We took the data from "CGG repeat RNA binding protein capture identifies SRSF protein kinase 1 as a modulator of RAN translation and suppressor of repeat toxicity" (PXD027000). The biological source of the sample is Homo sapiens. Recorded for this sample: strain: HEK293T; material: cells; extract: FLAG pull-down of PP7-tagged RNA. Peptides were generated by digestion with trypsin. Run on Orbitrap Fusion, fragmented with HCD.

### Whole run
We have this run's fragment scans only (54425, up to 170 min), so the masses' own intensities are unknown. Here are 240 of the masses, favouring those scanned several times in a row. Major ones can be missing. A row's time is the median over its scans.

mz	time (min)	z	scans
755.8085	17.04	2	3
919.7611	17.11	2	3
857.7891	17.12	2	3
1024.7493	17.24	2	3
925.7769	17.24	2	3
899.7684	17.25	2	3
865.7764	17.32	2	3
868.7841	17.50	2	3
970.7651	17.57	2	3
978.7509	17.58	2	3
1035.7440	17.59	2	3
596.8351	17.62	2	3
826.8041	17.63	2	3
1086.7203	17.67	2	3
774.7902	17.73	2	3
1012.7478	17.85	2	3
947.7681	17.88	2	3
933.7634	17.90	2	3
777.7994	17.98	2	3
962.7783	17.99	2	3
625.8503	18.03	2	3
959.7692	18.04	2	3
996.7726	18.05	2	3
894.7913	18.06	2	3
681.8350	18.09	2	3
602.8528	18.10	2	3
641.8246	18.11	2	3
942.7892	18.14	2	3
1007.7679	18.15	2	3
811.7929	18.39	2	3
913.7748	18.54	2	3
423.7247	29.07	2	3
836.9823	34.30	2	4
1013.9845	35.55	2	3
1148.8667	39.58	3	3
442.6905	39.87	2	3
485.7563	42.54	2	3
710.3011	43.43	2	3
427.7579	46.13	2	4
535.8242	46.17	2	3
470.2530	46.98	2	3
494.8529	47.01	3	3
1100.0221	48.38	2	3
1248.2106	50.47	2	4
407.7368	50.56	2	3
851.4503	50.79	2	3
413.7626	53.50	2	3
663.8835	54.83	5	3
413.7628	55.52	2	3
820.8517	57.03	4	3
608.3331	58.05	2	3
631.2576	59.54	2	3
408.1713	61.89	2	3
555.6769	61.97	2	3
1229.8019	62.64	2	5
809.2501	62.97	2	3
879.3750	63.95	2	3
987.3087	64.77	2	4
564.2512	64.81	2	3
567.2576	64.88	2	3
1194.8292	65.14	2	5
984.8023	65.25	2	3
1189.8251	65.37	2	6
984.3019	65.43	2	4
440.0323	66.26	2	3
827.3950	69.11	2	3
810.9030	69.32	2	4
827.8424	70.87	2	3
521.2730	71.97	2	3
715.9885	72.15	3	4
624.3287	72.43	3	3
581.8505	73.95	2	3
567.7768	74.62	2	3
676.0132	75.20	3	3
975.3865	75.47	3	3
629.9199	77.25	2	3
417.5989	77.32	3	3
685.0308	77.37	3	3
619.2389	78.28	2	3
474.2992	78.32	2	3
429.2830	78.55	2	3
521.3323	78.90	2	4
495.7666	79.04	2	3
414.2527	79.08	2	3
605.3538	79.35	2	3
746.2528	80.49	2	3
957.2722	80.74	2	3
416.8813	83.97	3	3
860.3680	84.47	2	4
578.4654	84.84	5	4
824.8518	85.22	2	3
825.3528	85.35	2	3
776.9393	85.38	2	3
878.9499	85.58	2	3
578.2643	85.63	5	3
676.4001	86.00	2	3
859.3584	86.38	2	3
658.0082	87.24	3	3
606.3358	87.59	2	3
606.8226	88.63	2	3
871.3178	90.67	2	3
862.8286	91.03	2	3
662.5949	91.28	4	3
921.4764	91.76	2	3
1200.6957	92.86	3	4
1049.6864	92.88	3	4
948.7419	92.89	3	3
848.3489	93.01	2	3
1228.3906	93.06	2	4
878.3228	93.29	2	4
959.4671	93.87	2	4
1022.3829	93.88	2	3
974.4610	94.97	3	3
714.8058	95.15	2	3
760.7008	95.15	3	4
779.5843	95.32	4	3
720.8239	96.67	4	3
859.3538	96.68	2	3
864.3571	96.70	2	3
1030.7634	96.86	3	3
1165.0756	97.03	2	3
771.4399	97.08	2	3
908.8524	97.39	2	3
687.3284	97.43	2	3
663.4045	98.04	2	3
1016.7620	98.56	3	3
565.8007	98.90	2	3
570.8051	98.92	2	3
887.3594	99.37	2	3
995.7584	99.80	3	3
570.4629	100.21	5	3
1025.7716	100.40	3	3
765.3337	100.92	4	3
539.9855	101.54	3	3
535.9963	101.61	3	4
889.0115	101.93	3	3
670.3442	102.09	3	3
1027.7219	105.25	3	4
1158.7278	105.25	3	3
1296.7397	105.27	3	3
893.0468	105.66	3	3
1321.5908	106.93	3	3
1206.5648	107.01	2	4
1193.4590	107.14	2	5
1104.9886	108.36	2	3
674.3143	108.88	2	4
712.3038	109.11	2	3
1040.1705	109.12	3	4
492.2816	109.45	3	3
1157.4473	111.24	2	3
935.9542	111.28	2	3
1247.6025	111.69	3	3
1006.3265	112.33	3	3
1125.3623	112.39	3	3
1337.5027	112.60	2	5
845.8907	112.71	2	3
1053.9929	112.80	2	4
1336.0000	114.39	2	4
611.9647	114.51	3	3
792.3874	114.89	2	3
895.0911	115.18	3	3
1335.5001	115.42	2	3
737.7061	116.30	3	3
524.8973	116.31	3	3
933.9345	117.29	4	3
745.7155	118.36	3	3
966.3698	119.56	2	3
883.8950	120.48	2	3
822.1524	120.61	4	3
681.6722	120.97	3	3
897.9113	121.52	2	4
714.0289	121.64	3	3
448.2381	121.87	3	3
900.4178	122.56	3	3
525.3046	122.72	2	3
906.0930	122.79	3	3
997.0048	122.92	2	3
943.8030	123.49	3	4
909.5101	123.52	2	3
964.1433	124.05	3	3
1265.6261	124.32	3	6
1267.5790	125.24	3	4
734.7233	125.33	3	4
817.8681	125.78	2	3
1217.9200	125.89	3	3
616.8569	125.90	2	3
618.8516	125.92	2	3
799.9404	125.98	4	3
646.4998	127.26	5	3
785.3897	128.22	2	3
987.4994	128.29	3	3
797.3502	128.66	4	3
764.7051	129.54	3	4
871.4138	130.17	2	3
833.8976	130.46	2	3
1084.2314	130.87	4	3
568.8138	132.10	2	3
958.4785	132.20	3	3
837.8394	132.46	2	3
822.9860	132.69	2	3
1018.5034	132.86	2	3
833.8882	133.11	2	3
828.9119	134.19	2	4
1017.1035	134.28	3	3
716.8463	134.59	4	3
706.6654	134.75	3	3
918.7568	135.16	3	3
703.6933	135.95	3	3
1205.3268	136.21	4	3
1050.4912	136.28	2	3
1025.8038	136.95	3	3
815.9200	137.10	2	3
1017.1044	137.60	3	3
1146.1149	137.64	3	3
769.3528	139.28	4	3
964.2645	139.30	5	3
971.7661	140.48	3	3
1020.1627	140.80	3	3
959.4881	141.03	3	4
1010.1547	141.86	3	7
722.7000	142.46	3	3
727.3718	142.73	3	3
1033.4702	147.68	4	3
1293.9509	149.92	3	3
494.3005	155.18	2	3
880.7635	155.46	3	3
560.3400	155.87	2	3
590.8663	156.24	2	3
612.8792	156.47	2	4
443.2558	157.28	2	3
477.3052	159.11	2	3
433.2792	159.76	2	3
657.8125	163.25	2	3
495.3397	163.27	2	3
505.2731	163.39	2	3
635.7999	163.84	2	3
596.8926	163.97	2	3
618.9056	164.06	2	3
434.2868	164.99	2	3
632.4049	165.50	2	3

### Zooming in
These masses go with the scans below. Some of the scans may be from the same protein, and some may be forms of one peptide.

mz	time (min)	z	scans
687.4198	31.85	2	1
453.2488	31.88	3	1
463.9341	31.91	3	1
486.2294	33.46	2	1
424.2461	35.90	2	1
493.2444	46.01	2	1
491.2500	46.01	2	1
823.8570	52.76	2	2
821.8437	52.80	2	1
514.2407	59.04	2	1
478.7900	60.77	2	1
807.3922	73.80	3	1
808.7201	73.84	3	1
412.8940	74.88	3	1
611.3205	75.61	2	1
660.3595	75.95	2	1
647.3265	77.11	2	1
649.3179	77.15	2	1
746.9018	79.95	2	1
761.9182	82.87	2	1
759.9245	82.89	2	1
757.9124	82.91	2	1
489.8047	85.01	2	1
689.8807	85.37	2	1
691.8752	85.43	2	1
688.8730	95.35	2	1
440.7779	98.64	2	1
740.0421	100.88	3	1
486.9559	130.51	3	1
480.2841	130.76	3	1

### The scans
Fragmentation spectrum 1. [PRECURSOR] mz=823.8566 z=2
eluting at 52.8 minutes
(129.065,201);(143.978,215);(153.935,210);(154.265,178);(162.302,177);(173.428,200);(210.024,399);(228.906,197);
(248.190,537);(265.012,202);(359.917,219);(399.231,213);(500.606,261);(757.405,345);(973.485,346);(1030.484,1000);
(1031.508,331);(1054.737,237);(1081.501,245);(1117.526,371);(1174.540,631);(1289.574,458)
Annotation:
248.190	y2 +PK[Label:2H(4)]
757.405	y7
973.485	y9 +SE
1030.484	y10 +G
1117.526	y11 +S
1174.540	y12 +G
1289.574	y13 +D
129.065	b2 +GA
Hits:
- GADNDGSGSESGYTTPK[Label:2H(4)], 0.99
From: FMR1-interacting protein NUFIP2 (NUFIP2, Q7Z417)

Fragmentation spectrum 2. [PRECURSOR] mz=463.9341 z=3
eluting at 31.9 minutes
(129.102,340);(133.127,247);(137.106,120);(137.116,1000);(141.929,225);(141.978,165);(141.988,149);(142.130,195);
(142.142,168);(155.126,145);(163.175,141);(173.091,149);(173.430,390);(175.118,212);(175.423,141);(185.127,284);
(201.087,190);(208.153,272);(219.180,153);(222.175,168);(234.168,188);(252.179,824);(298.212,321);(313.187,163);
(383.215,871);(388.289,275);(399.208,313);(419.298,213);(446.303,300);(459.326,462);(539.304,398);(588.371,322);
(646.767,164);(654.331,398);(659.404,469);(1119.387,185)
Annotation:
155.126	y1 +K[Label:13C(6)15N(2)]
252.179	y2 +P
388.289	y3 +K[Label:13C(6)15N(2)]
459.326	y4 +A
588.371	y5 +E
659.404	y6 +A
137.116	b2(2+) +K[Label:13C(6)15N(2)]K[Label:13C(6)15N(2)]
234.168	y2-H2O
Hits:
- K[Label:13C(6)15N(2)]K[Label:13C(6)15N(2)]AEEEAEAK[Label:13C(6)15N(2)]PK[Label:13C(6)15N(2)], 0.99
From: Probable ATP-dependent RNA helicase DDX23 (DDX23, Q9BUQ8)

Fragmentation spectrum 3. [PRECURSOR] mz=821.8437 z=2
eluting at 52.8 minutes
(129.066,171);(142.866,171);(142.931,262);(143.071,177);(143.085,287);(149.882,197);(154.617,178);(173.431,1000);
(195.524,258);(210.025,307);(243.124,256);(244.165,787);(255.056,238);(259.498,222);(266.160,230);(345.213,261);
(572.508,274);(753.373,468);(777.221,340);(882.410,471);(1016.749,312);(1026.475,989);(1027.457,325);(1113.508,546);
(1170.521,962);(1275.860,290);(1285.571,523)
Relative to scan 1, this peptide measures about 4.03 Da lighter. The peaks in common include that scan's b2. Moved by the same mass: that scan's y2 to 244.165, y7 to 753.373, y10 to 1026.475, y11 to 1113.508, y12 to 1170.521.
Annotation:
244.165	y2 +PK
345.213	y3 +T
753.373	y7
882.410	y8 +E
1026.475	y10 +GS
1113.508	y11 +S
1170.521	y12 +G
1285.571	y13 +D
129.066	b2 +GA
Hits:
- GADNDGSGSESGYTTPK, 0.99
From: FMR1-interacting protein NUFIP2 (NUFIP2, Q7Z417)

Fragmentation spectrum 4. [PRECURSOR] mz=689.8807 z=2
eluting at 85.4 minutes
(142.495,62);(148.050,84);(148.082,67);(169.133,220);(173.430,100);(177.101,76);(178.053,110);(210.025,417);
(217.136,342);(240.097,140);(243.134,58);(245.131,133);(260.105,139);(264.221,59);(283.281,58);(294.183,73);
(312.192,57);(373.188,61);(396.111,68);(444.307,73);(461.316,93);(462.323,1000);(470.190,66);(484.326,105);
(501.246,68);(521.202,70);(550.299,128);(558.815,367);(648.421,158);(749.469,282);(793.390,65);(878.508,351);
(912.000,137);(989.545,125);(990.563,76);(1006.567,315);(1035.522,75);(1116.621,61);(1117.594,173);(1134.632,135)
Annotation:
264.221	y2 +LK[Label:2H(4)]
462.323	y4 +PT
648.421	y6 +SV
749.469	y7 +T
878.508	y8 +E
1006.567	y9 +Q
1134.632	y10 +Q
245.131	b2 +IM
373.188	b3 +Q
501.246	b4 +Q
444.307	y4-H2O
989.545	y9-NH3
1116.621	y10-H2O
1117.594	y10-NH3
558.815	y10-H2O(2+)
217.136	a2
260.105	int. MQ
312.192	int. PTL
Hits:
- IMQQETSVPTLK[Label:2H(4)], 0.99
From: FMR1-interacting protein NUFIP2 (NUFIP2, Q7Z417)

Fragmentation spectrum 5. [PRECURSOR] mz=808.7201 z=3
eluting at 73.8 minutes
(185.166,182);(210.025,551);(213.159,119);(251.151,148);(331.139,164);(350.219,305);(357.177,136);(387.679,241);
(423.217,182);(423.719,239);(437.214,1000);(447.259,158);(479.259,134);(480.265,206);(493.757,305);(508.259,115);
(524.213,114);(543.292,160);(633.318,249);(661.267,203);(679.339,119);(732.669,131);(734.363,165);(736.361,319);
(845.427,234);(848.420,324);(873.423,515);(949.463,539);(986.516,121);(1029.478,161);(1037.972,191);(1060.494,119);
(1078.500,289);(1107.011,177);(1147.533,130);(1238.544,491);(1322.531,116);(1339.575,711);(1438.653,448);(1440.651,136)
Annotation:
447.259	y3 +VYR[Label:13C(6)15N(4)]
633.318	y5 +GE
734.363	y6 +T
848.420	y7 +N
949.463	y8 +T
1078.500	y9 +E
1238.544	y10 +C[Carbamidomethyl]
1339.575	y11 +T
1438.653	y12 +V
1037.972	y18(2+)
213.159	b2 +VL
350.219	b3 +H
479.259	b4 +E
679.339	b6 +AE
736.361	b7 +G
873.423	b8 +H
437.214	b8(2+)
986.516	b9 +I
493.757	b9(2+)
543.292	b10(2+) +V
1060.494	y9-H2O
1322.531	y11-NH3
1029.478	y18-NH3(2+)
185.166	a2
845.427	a8
251.151	int. LH
Hits:
- VLHEAEGHIVTC[Carbamidomethyl]ETNTGEVYR[Label:13C(6)15N(4)], 0.99
From: Small nuclear ribonucleoprotein Sm D3 (SNRPD3, P62318)

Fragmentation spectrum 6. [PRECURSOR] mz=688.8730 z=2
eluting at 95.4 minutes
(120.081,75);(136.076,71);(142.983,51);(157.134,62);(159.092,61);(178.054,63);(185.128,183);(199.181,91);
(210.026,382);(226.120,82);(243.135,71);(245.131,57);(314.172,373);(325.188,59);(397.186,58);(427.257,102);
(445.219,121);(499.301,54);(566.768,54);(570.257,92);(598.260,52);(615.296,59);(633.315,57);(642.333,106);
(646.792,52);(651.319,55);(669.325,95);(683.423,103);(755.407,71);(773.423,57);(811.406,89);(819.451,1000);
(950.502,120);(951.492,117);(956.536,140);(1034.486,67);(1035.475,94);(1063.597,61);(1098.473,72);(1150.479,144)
Annotation:
819.451	y9
950.502	y10 +M
1063.597	y11 +L
185.128	b2 +IA
314.172	b3 +E
427.257	b4 +L
157.134	a2
226.120	int. PGA
Hits:
- IAELMPGASGAEVK[Label:2H(4)], 0.70
From: 26S proteasome regulatory subunit 8 (PSMC5, P62195), if the peptide is right

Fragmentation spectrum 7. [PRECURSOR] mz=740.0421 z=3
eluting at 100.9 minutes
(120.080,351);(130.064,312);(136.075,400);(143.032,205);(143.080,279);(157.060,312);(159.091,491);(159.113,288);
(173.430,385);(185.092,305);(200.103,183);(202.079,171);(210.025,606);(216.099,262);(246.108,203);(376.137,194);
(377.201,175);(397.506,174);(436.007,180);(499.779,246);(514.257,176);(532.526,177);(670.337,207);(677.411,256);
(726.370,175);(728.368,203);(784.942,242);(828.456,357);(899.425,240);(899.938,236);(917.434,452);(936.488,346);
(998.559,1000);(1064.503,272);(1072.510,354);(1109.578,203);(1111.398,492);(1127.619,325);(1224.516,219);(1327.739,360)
Annotation:
677.411	y6
998.559	y9 +PSH
499.779	y9(2+)
1127.619	y10 +E
1327.739	y12 +SL
784.942	y15(2+) +GAL
828.456	y16(2+) +S
936.488	y18(2+) +SE
246.108	b3 +SGT
1109.578	y10-H2O
216.099	int. SGA
Hits:
- SGTTSESGALSLEPSHIGDLQK[Label:2H(4)], 0.90
From: FMR1-interacting protein NUFIP2 (NUFIP2, Q7Z417)

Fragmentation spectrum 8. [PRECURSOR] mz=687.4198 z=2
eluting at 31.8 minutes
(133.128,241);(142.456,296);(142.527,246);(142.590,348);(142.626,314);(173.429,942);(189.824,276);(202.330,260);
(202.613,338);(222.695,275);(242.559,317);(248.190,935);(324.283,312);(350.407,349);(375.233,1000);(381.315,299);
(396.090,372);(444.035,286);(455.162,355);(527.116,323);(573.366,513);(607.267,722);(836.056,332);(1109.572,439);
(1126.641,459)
Annotation: none made
Hits: unknown

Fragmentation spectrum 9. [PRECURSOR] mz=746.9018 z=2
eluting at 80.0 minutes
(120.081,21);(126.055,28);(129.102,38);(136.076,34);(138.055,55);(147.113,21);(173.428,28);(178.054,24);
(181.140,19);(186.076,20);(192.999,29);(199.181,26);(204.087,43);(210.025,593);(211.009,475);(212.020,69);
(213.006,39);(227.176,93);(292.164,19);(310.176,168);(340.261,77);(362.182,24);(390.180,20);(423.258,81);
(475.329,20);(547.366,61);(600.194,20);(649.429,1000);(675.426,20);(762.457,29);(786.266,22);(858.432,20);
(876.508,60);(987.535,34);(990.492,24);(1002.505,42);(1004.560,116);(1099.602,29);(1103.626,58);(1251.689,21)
Annotation:
181.140	y1 +R[Label:13C(6)]
547.366	y5
675.426	y6 +Q
762.457	y7 +S
876.508	y8 +N
1004.560	y9 +Q
1103.626	y10 +V
390.180	b5
987.535	y9-NH3
362.182	a5
120.081	Imm-F
Hits:
- GGGAFVQNSQPVAVR[Label:13C(6)], 0.90
From: Kinesin-1 heavy chain (KIF5B, P33176)

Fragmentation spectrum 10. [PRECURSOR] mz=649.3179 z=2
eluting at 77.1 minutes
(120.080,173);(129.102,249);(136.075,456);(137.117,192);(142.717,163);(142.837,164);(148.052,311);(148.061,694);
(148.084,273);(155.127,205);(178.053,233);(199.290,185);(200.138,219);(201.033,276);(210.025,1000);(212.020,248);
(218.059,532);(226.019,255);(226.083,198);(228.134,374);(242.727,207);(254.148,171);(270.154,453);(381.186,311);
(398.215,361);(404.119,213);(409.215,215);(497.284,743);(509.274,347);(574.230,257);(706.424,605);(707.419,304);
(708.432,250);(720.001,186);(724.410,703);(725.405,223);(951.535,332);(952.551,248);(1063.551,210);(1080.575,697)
Annotation:
155.127	y1 +K[Label:13C(6)15N(2)]
270.154	y2 +D
398.215	y3 +Q
497.284	y4 +V
724.410	y6 +NI
951.535	y8 +NL
1080.575	y9 +E
218.059	b2 +GC[Carbamidomethyl]
574.230	b5 +ENL
137.117	y1-H2O
381.186	y3-NH3
1063.551	y9-NH3
Hits:
- GC[Carbamidomethyl]ENLNIVQDK[Label:13C(6)15N(2)], 0.75
- GC[Carbamidomethyl]ENLNLVQDK[Label:13C(6)15N(2)], 0.25
From: FMR1-interacting protein NUFIP2 (NUFIP2, Q7Z417)

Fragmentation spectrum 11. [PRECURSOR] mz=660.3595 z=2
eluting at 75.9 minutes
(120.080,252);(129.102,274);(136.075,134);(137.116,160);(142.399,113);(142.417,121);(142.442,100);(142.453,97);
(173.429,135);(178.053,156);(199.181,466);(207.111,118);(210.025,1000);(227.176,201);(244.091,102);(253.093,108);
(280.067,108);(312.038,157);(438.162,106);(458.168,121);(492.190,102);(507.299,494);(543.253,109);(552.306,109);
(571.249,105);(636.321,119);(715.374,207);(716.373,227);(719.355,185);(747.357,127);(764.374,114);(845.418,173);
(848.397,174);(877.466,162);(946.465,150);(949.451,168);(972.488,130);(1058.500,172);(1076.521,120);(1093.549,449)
Annotation:
636.321	y5
764.374	y6 +Q
877.466	y7 +L
1093.549	y9 +TD
227.176	b2 +LI
747.357	y6-NH3
1076.521	y9-NH3
199.181	a2
Hits:
- LITDLQDQNQK[Label:2H(4)], 0.75
From: Kinesin-1 heavy chain (KIF5B, P33176), if the peptide is right

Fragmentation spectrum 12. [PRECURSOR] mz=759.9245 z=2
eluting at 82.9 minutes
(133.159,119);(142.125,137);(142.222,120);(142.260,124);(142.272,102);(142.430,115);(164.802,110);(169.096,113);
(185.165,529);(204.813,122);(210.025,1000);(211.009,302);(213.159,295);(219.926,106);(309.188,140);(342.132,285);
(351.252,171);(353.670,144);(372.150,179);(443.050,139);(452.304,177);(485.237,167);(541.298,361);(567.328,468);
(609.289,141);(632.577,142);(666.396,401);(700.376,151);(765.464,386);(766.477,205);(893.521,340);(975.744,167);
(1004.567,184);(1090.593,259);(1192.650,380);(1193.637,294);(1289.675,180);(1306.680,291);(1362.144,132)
Annotation:
351.252	y3 +SLK[Label:2H(4)]
452.304	y4 +T
567.328	y5 +D
666.396	y6 +V
765.464	y7 +V
893.521	y8 +Q
1192.650	y11 +GNQ
1306.680	y12 +N
213.159	b2 +VL
309.188	b3-H2O
185.165	a2
Hits:
- VLNGNQQVVDTSLK[Label:2H(4)], 0.99
From: FMR1-interacting protein NUFIP2 (NUFIP2, Q7Z417)

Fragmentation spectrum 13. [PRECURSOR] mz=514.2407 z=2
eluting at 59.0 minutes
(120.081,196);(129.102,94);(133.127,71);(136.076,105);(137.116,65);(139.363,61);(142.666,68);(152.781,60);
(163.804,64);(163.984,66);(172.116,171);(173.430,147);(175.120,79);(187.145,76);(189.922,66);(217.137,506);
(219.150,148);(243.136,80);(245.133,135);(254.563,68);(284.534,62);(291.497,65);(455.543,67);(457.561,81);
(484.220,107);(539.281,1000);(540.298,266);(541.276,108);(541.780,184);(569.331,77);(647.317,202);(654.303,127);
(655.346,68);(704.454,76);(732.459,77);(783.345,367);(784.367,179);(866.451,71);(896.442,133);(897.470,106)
Annotation:
539.281	y4
654.303	y5 +D
783.345	y6 +E
896.442	y7 +L
245.133	b2 +ML
217.137	a2
Hits:
- MLEDPQER[Label:13C(6)15N(4)], 0.99
From: Probable ATP-dependent RNA helicase DDX23 (DDX23, Q9BUQ8)

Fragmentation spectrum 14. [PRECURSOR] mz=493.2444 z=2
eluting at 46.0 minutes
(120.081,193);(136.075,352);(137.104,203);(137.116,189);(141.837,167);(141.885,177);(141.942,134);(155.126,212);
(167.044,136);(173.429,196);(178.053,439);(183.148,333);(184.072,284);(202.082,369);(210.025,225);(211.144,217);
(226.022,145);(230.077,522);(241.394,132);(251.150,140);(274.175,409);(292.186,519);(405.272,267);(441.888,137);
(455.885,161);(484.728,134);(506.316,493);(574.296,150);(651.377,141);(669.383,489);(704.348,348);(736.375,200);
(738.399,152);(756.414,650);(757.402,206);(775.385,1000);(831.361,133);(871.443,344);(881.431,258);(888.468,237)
Annotation:
155.126	y1 +K[Label:13C(6)15N(2)]
292.186	y2 +H
405.272	y3 +L
506.316	y4 +T
669.383	y5 +Y
756.414	y6 +S
871.443	y7 +D
230.077	b2 +ND
831.361	b7
137.116	y1-H2O
274.175	y2-H2O
651.377	y5-H2O
738.399	y6-H2O
202.082	a2
484.728	p-NH3(2+)
251.150	int. LH
136.075	Imm-Y
Hits:
- NDSYTLHK[Label:13C(6)15N(2)], 0.99
From: 26S proteasome regulatory subunit 8 (PSMC5, P62195)

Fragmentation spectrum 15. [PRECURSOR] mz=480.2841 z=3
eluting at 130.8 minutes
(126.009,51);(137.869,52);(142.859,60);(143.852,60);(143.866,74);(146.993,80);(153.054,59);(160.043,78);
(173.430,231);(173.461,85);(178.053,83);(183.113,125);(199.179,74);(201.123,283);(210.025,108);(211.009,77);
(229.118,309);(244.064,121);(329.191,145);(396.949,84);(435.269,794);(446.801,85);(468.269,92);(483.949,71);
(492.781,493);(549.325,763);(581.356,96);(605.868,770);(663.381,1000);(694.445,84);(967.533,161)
Annotation:
329.191	y3 +PGR
435.269	y8(2+)
492.781	y9(2+) +D
549.325	y10(2+) +L
605.868	y11(2+) +I
663.381	y12(2+) +D
229.118	b2 +ID
468.269	y4-NH3
581.356	y5-NH3
694.445	y6-NH3
967.533	y9-NH3
201.123	a2
Hits:
- IDILDSALLRPGR, 0.99
From: 26S proteasome regulatory subunit 8 (PSMC5, P62195)

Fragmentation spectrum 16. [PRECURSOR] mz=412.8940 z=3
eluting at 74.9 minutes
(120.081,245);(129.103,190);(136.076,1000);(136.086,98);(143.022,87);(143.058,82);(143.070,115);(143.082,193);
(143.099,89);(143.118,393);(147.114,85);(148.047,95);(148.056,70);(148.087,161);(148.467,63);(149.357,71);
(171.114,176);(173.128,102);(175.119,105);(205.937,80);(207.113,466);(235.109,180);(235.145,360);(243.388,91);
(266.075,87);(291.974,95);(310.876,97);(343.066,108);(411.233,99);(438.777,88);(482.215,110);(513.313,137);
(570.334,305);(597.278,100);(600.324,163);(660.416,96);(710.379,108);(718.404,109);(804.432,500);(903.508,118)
Annotation:
513.313	y5
570.334	y6 +G
804.432	y8 +SF
903.508	y9 +V
171.114	b2 +VA
143.118	a2
207.113	int. AY-CO
235.109	int. AY
120.081	Imm-F
136.076	Imm-Y
Hits:
- VAYVSFGPHAGK[Label:2H(4)], 0.75
From: Large ribosomal subunit protein eL14 (RPL14, P50914), if the peptide is right

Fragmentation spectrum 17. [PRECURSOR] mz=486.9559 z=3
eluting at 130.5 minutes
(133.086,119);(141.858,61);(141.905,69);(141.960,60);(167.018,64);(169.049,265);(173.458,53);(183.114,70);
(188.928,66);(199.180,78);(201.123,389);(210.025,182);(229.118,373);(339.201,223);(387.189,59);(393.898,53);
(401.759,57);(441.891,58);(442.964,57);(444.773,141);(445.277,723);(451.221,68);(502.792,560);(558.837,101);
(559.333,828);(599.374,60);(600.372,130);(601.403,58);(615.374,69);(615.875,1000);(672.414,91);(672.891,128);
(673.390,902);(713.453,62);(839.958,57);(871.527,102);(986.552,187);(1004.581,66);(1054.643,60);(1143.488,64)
Compared with scan 15, the neutral mass is about 20.02 Da heavier. The peaks in common include that scan's b2. Shifted by that mass, divided by the ion's charge: scan 15's y8(2+) to 445.277, y9(2+) to 502.792, y10(2+) to 559.333, y11(2+) to 615.875, y12(2+) to 673.390.
Annotation:
339.201	y3 +PGR[Label:13C(6)15N(4)]
401.759	y7(2+)
445.277	y8(2+) +S
1004.581	y9 +D
502.792	y9(2+)
559.333	y10(2+) +L
615.875	y11(2+) +I
673.390	y12(2+) +D
229.118	b2 +ID
871.527	y8-H2O
986.552	y9-H2O
201.123	a2
387.189	int. LDSA
Hits:
- IDILDSALLR[Label:13C(6)15N(4)]PGR[Label:13C(6)15N(4)], 0.99
From: 26S proteasome regulatory subunit 8 (PSMC5, P62195)

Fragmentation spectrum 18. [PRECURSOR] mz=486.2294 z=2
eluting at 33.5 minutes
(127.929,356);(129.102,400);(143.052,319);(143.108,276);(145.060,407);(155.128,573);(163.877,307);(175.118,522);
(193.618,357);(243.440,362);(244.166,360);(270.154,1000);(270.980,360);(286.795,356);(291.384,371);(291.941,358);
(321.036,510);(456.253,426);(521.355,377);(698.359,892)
Annotation:
155.128	y1 +K[Label:13C(6)15N(2)]
270.154	y2 +D
456.253	y4 +SV
698.359	y6 +NQ
145.060	b2 +SG
Hits:
- SGENQSVDK[Label:13C(6)15N(2)], 0.99
From: FMR1-interacting protein NUFIP2 (NUFIP2, Q7Z417)

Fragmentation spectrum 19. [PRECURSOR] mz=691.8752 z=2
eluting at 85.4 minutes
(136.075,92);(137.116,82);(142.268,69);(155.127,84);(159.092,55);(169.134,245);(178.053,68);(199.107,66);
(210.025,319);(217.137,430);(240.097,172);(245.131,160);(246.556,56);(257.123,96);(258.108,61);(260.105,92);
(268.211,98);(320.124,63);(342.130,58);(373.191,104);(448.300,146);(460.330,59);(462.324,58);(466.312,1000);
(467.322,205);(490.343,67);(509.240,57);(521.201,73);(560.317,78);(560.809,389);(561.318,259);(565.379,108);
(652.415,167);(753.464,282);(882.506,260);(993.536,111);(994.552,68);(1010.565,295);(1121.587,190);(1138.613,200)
Relative to scan 4, the neutral mass is about 3.99 Da heavier. Shared peaks include that scan's b2 and b3. Shifted by that mass: that scan's y2 to 268.211, y4 to 466.312, y6 to 652.415, y7 to 753.464, y8 to 882.506.
Annotation:
155.127	y1 +K[Label:13C(6)15N(2)]
268.211	y2 +L
466.312	y4 +PT
565.379	y5 +V
652.415	y6 +S
753.464	y7 +T
882.506	y8 +E
1010.565	y9 +Q
1138.613	y10 +Q
245.131	b2 +IM
373.191	b3 +Q
137.116	y1-H2O
448.300	y4-H2O
993.536	y9-NH3
1121.587	y10-NH3
560.809	y10-H2O(2+)
217.137	a2
199.107	int. PT
240.097	int. QE-H2O
257.123	int. QQ
258.108	int. QE
260.105	int. MQ
Hits:
- IMQQETSVPTLK[Label:13C(6)15N(2)], 0.99
From: FMR1-interacting protein NUFIP2 (NUFIP2, Q7Z417)

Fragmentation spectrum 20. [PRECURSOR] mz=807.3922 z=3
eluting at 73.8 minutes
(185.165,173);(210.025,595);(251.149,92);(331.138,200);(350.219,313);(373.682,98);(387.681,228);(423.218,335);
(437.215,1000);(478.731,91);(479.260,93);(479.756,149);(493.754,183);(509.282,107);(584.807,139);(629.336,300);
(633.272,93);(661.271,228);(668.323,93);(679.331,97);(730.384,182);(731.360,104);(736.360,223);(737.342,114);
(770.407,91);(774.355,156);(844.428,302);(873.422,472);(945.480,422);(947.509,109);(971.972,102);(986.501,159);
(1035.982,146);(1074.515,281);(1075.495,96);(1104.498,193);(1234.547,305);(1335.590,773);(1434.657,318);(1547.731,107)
Relative to scan 5, the neutral mass is about 3.98 Da lighter. Shared peaks include that scan's b3, b4, b6, b7, b8, b8(2+), b9 and b9(2+). Moved by the same mass: scan 5's y5 to 629.336, y6 to 730.384, y7 to 844.428, y8 to 945.480, y9 to 1074.515.
Annotation:
629.336	y5
730.384	y6 +T
844.428	y7 +N
945.480	y8 +T
1074.515	y9 +E
1234.547	y10 +C[Carbamidomethyl]
1335.590	y11 +T
1434.657	y12 +V
1547.731	y13 +I
1035.982	y18(2+)
1104.498	y19(2+) +H
350.219	b3 +VLH
479.260	b4 +E
679.331	b6 +AE
736.360	b7 +G
873.422	b8 +H
437.215	b8(2+)
986.501	b9 +I
493.754	b9(2+)
584.807	b11-H2O(2+)
185.165	a2
251.149	int. LH
Hits:
- VLHEAEGHIVTC[Carbamidomethyl]ETNTGEVYR[Label:13C(6)], 0.99
From: Small nuclear ribonucleoprotein Sm D3 (SNRPD3, P62318)

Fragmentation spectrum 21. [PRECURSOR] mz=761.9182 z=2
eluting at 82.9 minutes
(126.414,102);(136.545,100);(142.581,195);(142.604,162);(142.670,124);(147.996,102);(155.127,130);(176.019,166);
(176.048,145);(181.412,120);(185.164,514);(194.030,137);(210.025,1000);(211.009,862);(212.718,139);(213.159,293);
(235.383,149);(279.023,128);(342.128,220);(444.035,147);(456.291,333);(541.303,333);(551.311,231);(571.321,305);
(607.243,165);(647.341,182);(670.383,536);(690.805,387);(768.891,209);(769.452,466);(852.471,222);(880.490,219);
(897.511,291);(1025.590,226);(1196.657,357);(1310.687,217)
Relative to scan 12, this peptide measures about 3.99 Da heavier. The peaks in common include that scan's b2. Moved by the same mass: that scan's y4 to 456.291, y5 to 571.321, y6 to 670.383, y7 to 769.452, y8 to 897.511.
Annotation:
155.127	y1 +K[Label:13C(6)15N(2)]
456.291	y4 +TSL
571.321	y5 +D
670.383	y6 +V
769.452	y7 +V
897.511	y8 +Q
1025.590	y9 +Q
1196.657	y11 +GN
1310.687	y12 +N
213.159	b2 +VL
880.490	y8-NH3
647.341	y12-NH3(2+)
185.164	a2
Hits:
- VLNGNQQVVDTSLK[Label:13C(6)15N(2)], 0.99
From: FMR1-interacting protein NUFIP2 (NUFIP2, Q7Z417)

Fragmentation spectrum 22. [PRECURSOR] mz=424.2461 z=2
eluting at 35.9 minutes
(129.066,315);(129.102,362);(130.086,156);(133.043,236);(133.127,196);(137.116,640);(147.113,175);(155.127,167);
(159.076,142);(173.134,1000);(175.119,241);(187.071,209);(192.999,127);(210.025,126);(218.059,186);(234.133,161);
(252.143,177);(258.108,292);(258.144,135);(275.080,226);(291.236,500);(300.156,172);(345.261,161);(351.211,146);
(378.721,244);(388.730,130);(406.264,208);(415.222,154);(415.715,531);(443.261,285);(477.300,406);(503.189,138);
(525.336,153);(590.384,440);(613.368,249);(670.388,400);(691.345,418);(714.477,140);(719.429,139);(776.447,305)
Annotation:
155.127	y1 +K[Label:13C(6)15N(2)]
291.236	y2 +K[Label:13C(6)15N(2)]
406.264	y3 +D
477.300	y4 +A
590.384	y5 +L
719.429	y6 +E
776.447	y7 +G
388.730	y7(2+)
129.066	b2 +AG
258.108	b3 +E
137.116	y1-H2O
351.211	y6-H2O(2+)
300.156	int. GEL
Hits:
- AGELADK[Label:13C(6)15N(2)]K[Label:13C(6)15N(2)], 0.99
From: Probable ATP-dependent RNA helicase DDX23 (DDX23, Q9BUQ8)

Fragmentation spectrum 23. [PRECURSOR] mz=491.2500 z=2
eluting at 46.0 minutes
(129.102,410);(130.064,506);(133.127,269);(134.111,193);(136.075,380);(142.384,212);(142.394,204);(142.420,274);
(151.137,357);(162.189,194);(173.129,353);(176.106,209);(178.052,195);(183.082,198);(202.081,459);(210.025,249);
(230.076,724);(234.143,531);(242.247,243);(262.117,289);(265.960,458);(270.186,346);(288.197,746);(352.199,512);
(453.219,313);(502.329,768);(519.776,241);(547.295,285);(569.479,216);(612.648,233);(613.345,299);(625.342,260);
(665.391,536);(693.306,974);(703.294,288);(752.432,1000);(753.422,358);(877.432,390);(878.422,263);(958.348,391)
Compared with scan 14, this peptide measures about 3.99 Da lighter. Recurring here: that scan's b2. Shifted by that mass: that scan's y1 to 151.137, y2 to 288.197, y4 to 502.329, y5 to 665.391, y6 to 752.432.
Annotation:
151.137	y1 +K[Label:2H(4)]
288.197	y2 +H
502.329	y4 +TL
665.391	y5 +Y
752.432	y6 +S
230.076	b2 +ND
133.127	y1-H2O
134.111	y1-NH3
270.186	y2-H2O
202.081	a2
352.199	int. TLH
136.075	Imm-Y
Hits:
- NDSYTLHK[Label:2H(4)], 0.99
From: 26S proteasome regulatory subunit 8 (PSMC5, P62195)

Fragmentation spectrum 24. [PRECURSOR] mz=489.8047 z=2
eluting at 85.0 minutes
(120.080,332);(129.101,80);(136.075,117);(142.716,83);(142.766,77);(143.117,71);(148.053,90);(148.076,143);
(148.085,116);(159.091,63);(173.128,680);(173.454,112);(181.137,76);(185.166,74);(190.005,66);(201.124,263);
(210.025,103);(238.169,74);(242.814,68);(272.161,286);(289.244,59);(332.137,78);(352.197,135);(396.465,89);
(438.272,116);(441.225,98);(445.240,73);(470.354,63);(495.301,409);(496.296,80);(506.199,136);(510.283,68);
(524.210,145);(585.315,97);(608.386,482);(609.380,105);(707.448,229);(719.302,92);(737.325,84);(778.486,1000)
Annotation:
181.137	y1 +R[Label:13C(6)]
438.272	y4 +GIS
495.301	y5 +G
608.386	y6 +I
707.448	y7 +V
778.486	y8 +A
201.124	b2 +TV
272.161	b3 +A
173.128	a2
Hits:
- TVAVIGGISR[Label:13C(6)], 0.99
From: Probable ATP-dependent RNA helicase DDX23 (DDX23, Q9BUQ8)

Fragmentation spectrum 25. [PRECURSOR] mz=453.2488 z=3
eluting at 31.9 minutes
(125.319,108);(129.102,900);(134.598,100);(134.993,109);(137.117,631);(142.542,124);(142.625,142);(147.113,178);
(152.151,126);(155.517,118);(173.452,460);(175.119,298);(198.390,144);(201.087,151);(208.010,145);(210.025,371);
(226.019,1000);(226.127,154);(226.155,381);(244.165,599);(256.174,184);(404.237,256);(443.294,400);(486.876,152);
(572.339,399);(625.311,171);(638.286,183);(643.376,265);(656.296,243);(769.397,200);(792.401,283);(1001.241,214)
Annotation:
147.113	y1 +K
244.165	y2 +P
443.294	y4 +AK
572.339	y5 +E
643.376	y6 +A
129.102	b2(2+) +KK
226.155	y2-H2O
Hits:
- KKAEEEAEAKPK, 0.99
From: Probable ATP-dependent RNA helicase DDX23 (DDX23, Q9BUQ8)

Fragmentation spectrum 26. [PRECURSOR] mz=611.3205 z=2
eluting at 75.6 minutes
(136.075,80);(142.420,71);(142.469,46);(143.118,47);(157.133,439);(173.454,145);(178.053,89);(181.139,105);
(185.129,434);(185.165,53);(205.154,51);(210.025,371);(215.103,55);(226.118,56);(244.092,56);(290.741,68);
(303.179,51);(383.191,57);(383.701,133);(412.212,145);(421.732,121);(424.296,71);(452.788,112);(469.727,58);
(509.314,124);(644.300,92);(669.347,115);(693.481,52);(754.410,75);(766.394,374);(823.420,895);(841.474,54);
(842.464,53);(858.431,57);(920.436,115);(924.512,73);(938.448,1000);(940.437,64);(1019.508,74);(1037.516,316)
Annotation:
181.139	y1 +R[Label:13C(6)]
509.314	y4 +TQV
669.347	y5 +C[Carbamidomethyl]
766.394	y6 +P
383.701	y6(2+)
823.420	y7 +G
412.212	y7(2+)
938.448	y8 +D
469.727	y8(2+)
1037.516	y9 +V
185.129	b2 +AL
920.436	y8-H2O
1019.508	y9-H2O
157.133	a2
215.103	int. VD
Hits:
- ALVDGPC[Carbamidomethyl]TQVR[Label:13C(6)], 0.99
From: Large ribosomal subunit protein eL14 (RPL14, P50914)

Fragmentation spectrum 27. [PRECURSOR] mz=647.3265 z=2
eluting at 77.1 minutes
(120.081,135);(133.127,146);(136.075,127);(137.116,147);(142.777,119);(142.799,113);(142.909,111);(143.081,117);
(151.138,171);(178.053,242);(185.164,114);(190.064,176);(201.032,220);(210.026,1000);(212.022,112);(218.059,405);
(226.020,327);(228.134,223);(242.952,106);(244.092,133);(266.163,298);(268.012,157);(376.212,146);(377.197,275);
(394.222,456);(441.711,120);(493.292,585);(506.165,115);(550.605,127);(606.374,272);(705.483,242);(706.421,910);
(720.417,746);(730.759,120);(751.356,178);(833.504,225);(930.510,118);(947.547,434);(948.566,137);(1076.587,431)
Annotation:
151.138	y1 +K[Label:2H(4)]
266.163	y2 +D
394.222	y3 +Q
493.292	y4 +V
606.374	y5 +I
720.417	y6 +N
833.504	y7 +L
947.547	y8 +N
1076.587	y9 +E
218.059	b2 +GC[Carbamidomethyl]
133.127	y1-H2O
376.212	y3-H2O
377.197	y3-NH3
930.510	y8-NH3
190.064	a2
228.134	int. NL
244.092	int. EN
Hits:
- GC[Carbamidomethyl]ENLNIVQDK[Label:2H(4)], 0.75
- GC[Carbamidomethyl]ENLNLVQDK[Label:2H(4)], 0.25
From: FMR1-interacting protein NUFIP2 (NUFIP2, Q7Z417)

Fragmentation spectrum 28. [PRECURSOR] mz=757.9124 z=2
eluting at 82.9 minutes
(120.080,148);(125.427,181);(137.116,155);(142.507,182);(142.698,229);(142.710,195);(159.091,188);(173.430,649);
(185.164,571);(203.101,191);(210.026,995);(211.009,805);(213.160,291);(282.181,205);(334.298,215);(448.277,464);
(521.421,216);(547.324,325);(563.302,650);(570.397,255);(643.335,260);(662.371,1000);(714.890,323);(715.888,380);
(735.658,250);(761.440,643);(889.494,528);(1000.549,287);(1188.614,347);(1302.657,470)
Relative to scan 12, the neutral mass is about 4.02 Da lighter. Shared peaks include scan 12's b2. Moved by the same mass: scan 12's y4 to 448.277, y5 to 563.302, y6 to 662.371, y7 to 761.440, y8 to 889.494.
Annotation:
448.277	y4
563.302	y5 +D
662.371	y6 +V
761.440	y7 +V
889.494	y8 +Q
1188.614	y11 +GNQ
1302.657	y12 +N
213.160	b2 +VL
185.164	a2
Hits:
- VLNGNQQVVDTSLK, 0.99
From: FMR1-interacting protein NUFIP2 (NUFIP2, Q7Z417)

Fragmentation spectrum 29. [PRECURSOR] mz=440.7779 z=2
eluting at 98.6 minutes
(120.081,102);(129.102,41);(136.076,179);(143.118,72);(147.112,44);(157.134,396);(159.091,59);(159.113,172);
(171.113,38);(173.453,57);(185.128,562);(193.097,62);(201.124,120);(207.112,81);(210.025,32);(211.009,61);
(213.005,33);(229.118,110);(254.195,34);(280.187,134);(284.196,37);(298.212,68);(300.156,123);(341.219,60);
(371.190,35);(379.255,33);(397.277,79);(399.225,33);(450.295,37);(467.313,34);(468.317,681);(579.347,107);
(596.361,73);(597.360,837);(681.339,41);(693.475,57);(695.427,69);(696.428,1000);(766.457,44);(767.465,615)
Annotation:
397.277	y3 +LVR[Label:13C(6)15N(4)]
468.317	y4 +A
767.465	y7 +AVE
185.128	b2 +LA
284.196	b3 +V
597.360	b6 +EAL
696.428	b7 +V
579.347	b6-H2O
157.134	a2
143.118	int. AV-CO
171.113	int. AV
201.124	int. VE-CO
229.118	int. VE
300.156	int. AVE
371.190	int. AVEA
Hits:
- LAVEALVR[Label:13C(6)15N(4)], 0.99
From: Hyaluronan synthase 1 (HAS1, Q92839)

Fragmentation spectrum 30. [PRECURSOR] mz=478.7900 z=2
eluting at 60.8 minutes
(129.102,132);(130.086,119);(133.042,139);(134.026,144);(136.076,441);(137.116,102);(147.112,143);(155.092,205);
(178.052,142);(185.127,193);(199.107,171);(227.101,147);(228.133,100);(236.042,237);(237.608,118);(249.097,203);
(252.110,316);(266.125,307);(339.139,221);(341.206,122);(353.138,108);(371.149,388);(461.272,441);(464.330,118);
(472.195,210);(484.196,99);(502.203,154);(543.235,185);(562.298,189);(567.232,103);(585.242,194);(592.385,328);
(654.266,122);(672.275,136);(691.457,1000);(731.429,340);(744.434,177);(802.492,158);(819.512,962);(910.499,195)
Annotation:
464.330	y4
592.385	y5 +Q
691.457	y6 +V
819.512	y7 +Q
266.125	b2 +HQ
802.492	y7-NH3
249.097	b2-NH3
Hits:
- HQVQLLGR[Label:13C(6)], 0.99
From: Probable ATP-dependent RNA helicase DDX23 (DDX23, Q9BUQ8)

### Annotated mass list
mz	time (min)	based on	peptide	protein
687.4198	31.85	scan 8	no label	-
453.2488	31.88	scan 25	KKAEEEAEAKPK	DDX23
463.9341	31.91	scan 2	K[Label:13C(6)15N(2)]K[Label:13C(6)15N(2)]AEEEAEAK[Label:13C(6)15N(2)]PK[Label:13C(6)15N(2)]	DDX23
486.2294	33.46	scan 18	SGENQSVDK[Label:13C(6)15N(2)]	NUFIP2
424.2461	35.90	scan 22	AGELADK[Label:13C(6)15N(2)]K[Label:13C(6)15N(2)]	DDX23
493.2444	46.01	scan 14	NDSYTLHK[Label:13C(6)15N(2)]	PSMC5
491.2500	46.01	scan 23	NDSYTLHK[Label:2H(4)]	PSMC5
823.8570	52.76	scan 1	GADNDGSGSESGYTTPK[Label:2H(4)]	NUFIP2
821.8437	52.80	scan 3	GADNDGSGSESGYTTPK	NUFIP2
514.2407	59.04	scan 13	MLEDPQER[Label:13C(6)15N(4)]	DDX23
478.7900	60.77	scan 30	HQVQLLGR[Label:13C(6)]	DDX23
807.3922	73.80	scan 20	VLHEAEGHIVTC[Carbamidomethyl]ETNTGEVYR[Label:13C(6)]	SNRPD3
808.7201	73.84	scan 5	VLHEAEGHIVTC[Carbamidomethyl]ETNTGEVYR[Label:13C(6)15N(4)]	SNRPD3
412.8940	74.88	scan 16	VAYVSFGPHAGK[Label:2H(4)] (uncertain)	RPL14, if the peptide is right
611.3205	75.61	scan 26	ALVDGPC[Carbamidomethyl]TQVR[Label:13C(6)]	RPL14
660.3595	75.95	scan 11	LITDLQDQNQK[Label:2H(4)] (uncertain)	KIF5B, if the peptide is right
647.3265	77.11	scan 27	GC[Carbamidomethyl]ENLNIVQDK[Label:2H(4)] (I or L uncertain)	NUFIP2
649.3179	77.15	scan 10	GC[Carbamidomethyl]ENLNIVQDK[Label:13C(6)15N(2)] (I or L uncertain)	NUFIP2
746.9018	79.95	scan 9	GGGAFVQNSQPVAVR[Label:13C(6)]	KIF5B
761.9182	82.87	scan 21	VLNGNQQVVDTSLK[Label:13C(6)15N(2)]	NUFIP2
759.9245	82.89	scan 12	VLNGNQQVVDTSLK[Label:2H(4)]	NUFIP2
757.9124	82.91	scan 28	VLNGNQQVVDTSLK	NUFIP2
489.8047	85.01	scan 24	TVAVIGGISR[Label:13C(6)]	DDX23
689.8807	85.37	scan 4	IMQQETSVPTLK[Label:2H(4)]	NUFIP2
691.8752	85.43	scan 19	IMQQETSVPTLK[Label:13C(6)15N(2)]	NUFIP2
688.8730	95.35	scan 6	IAELMPGASGAEVK[Label:2H(4)] (uncertain)	PSMC5, if the peptide is right
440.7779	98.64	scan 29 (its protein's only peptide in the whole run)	LAVEALVR[Label:13C(6)15N(4)]	HAS1 (rests on one peptide)
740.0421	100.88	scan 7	SGTTSESGALSLEPSHIGDLQK[Label:2H(4)]	NUFIP2
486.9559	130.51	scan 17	IDILDSALLR[Label:13C(6)15N(4)]PGR[Label:13C(6)15N(4)]	PSMC5
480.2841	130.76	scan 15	IDILDSALLRPGR	PSMC5

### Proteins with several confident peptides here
- Scans 1, 3, 4, 7, 10, 12, 18, 19, 21, 27 and 28: 6 peptides of FMR1-interacting protein NUFIP2 (NUFIP2, Q7Z417). These scans cover residues 123-136, 172-180, 206-222, 233-255 and 582-603 of its 695 residues.
- Scans 2, 13, 22, 24, 25 and 30: 5 peptides of Probable ATP-dependent RNA helicase DDX23 (DDX23, Q9BUQ8). These scans cover residues 2-9, 151-162, 205-212, 294-301 and 499-508 of its 820 residues.
- Scans 14, 15, 17 and 23: 2 peptides of 26S proteasome regulatory subunit 8 (PSMC5, P62195). These scans cover residues 118-125 and 298-310 of its 406 residues. Scan 6 may belong here too.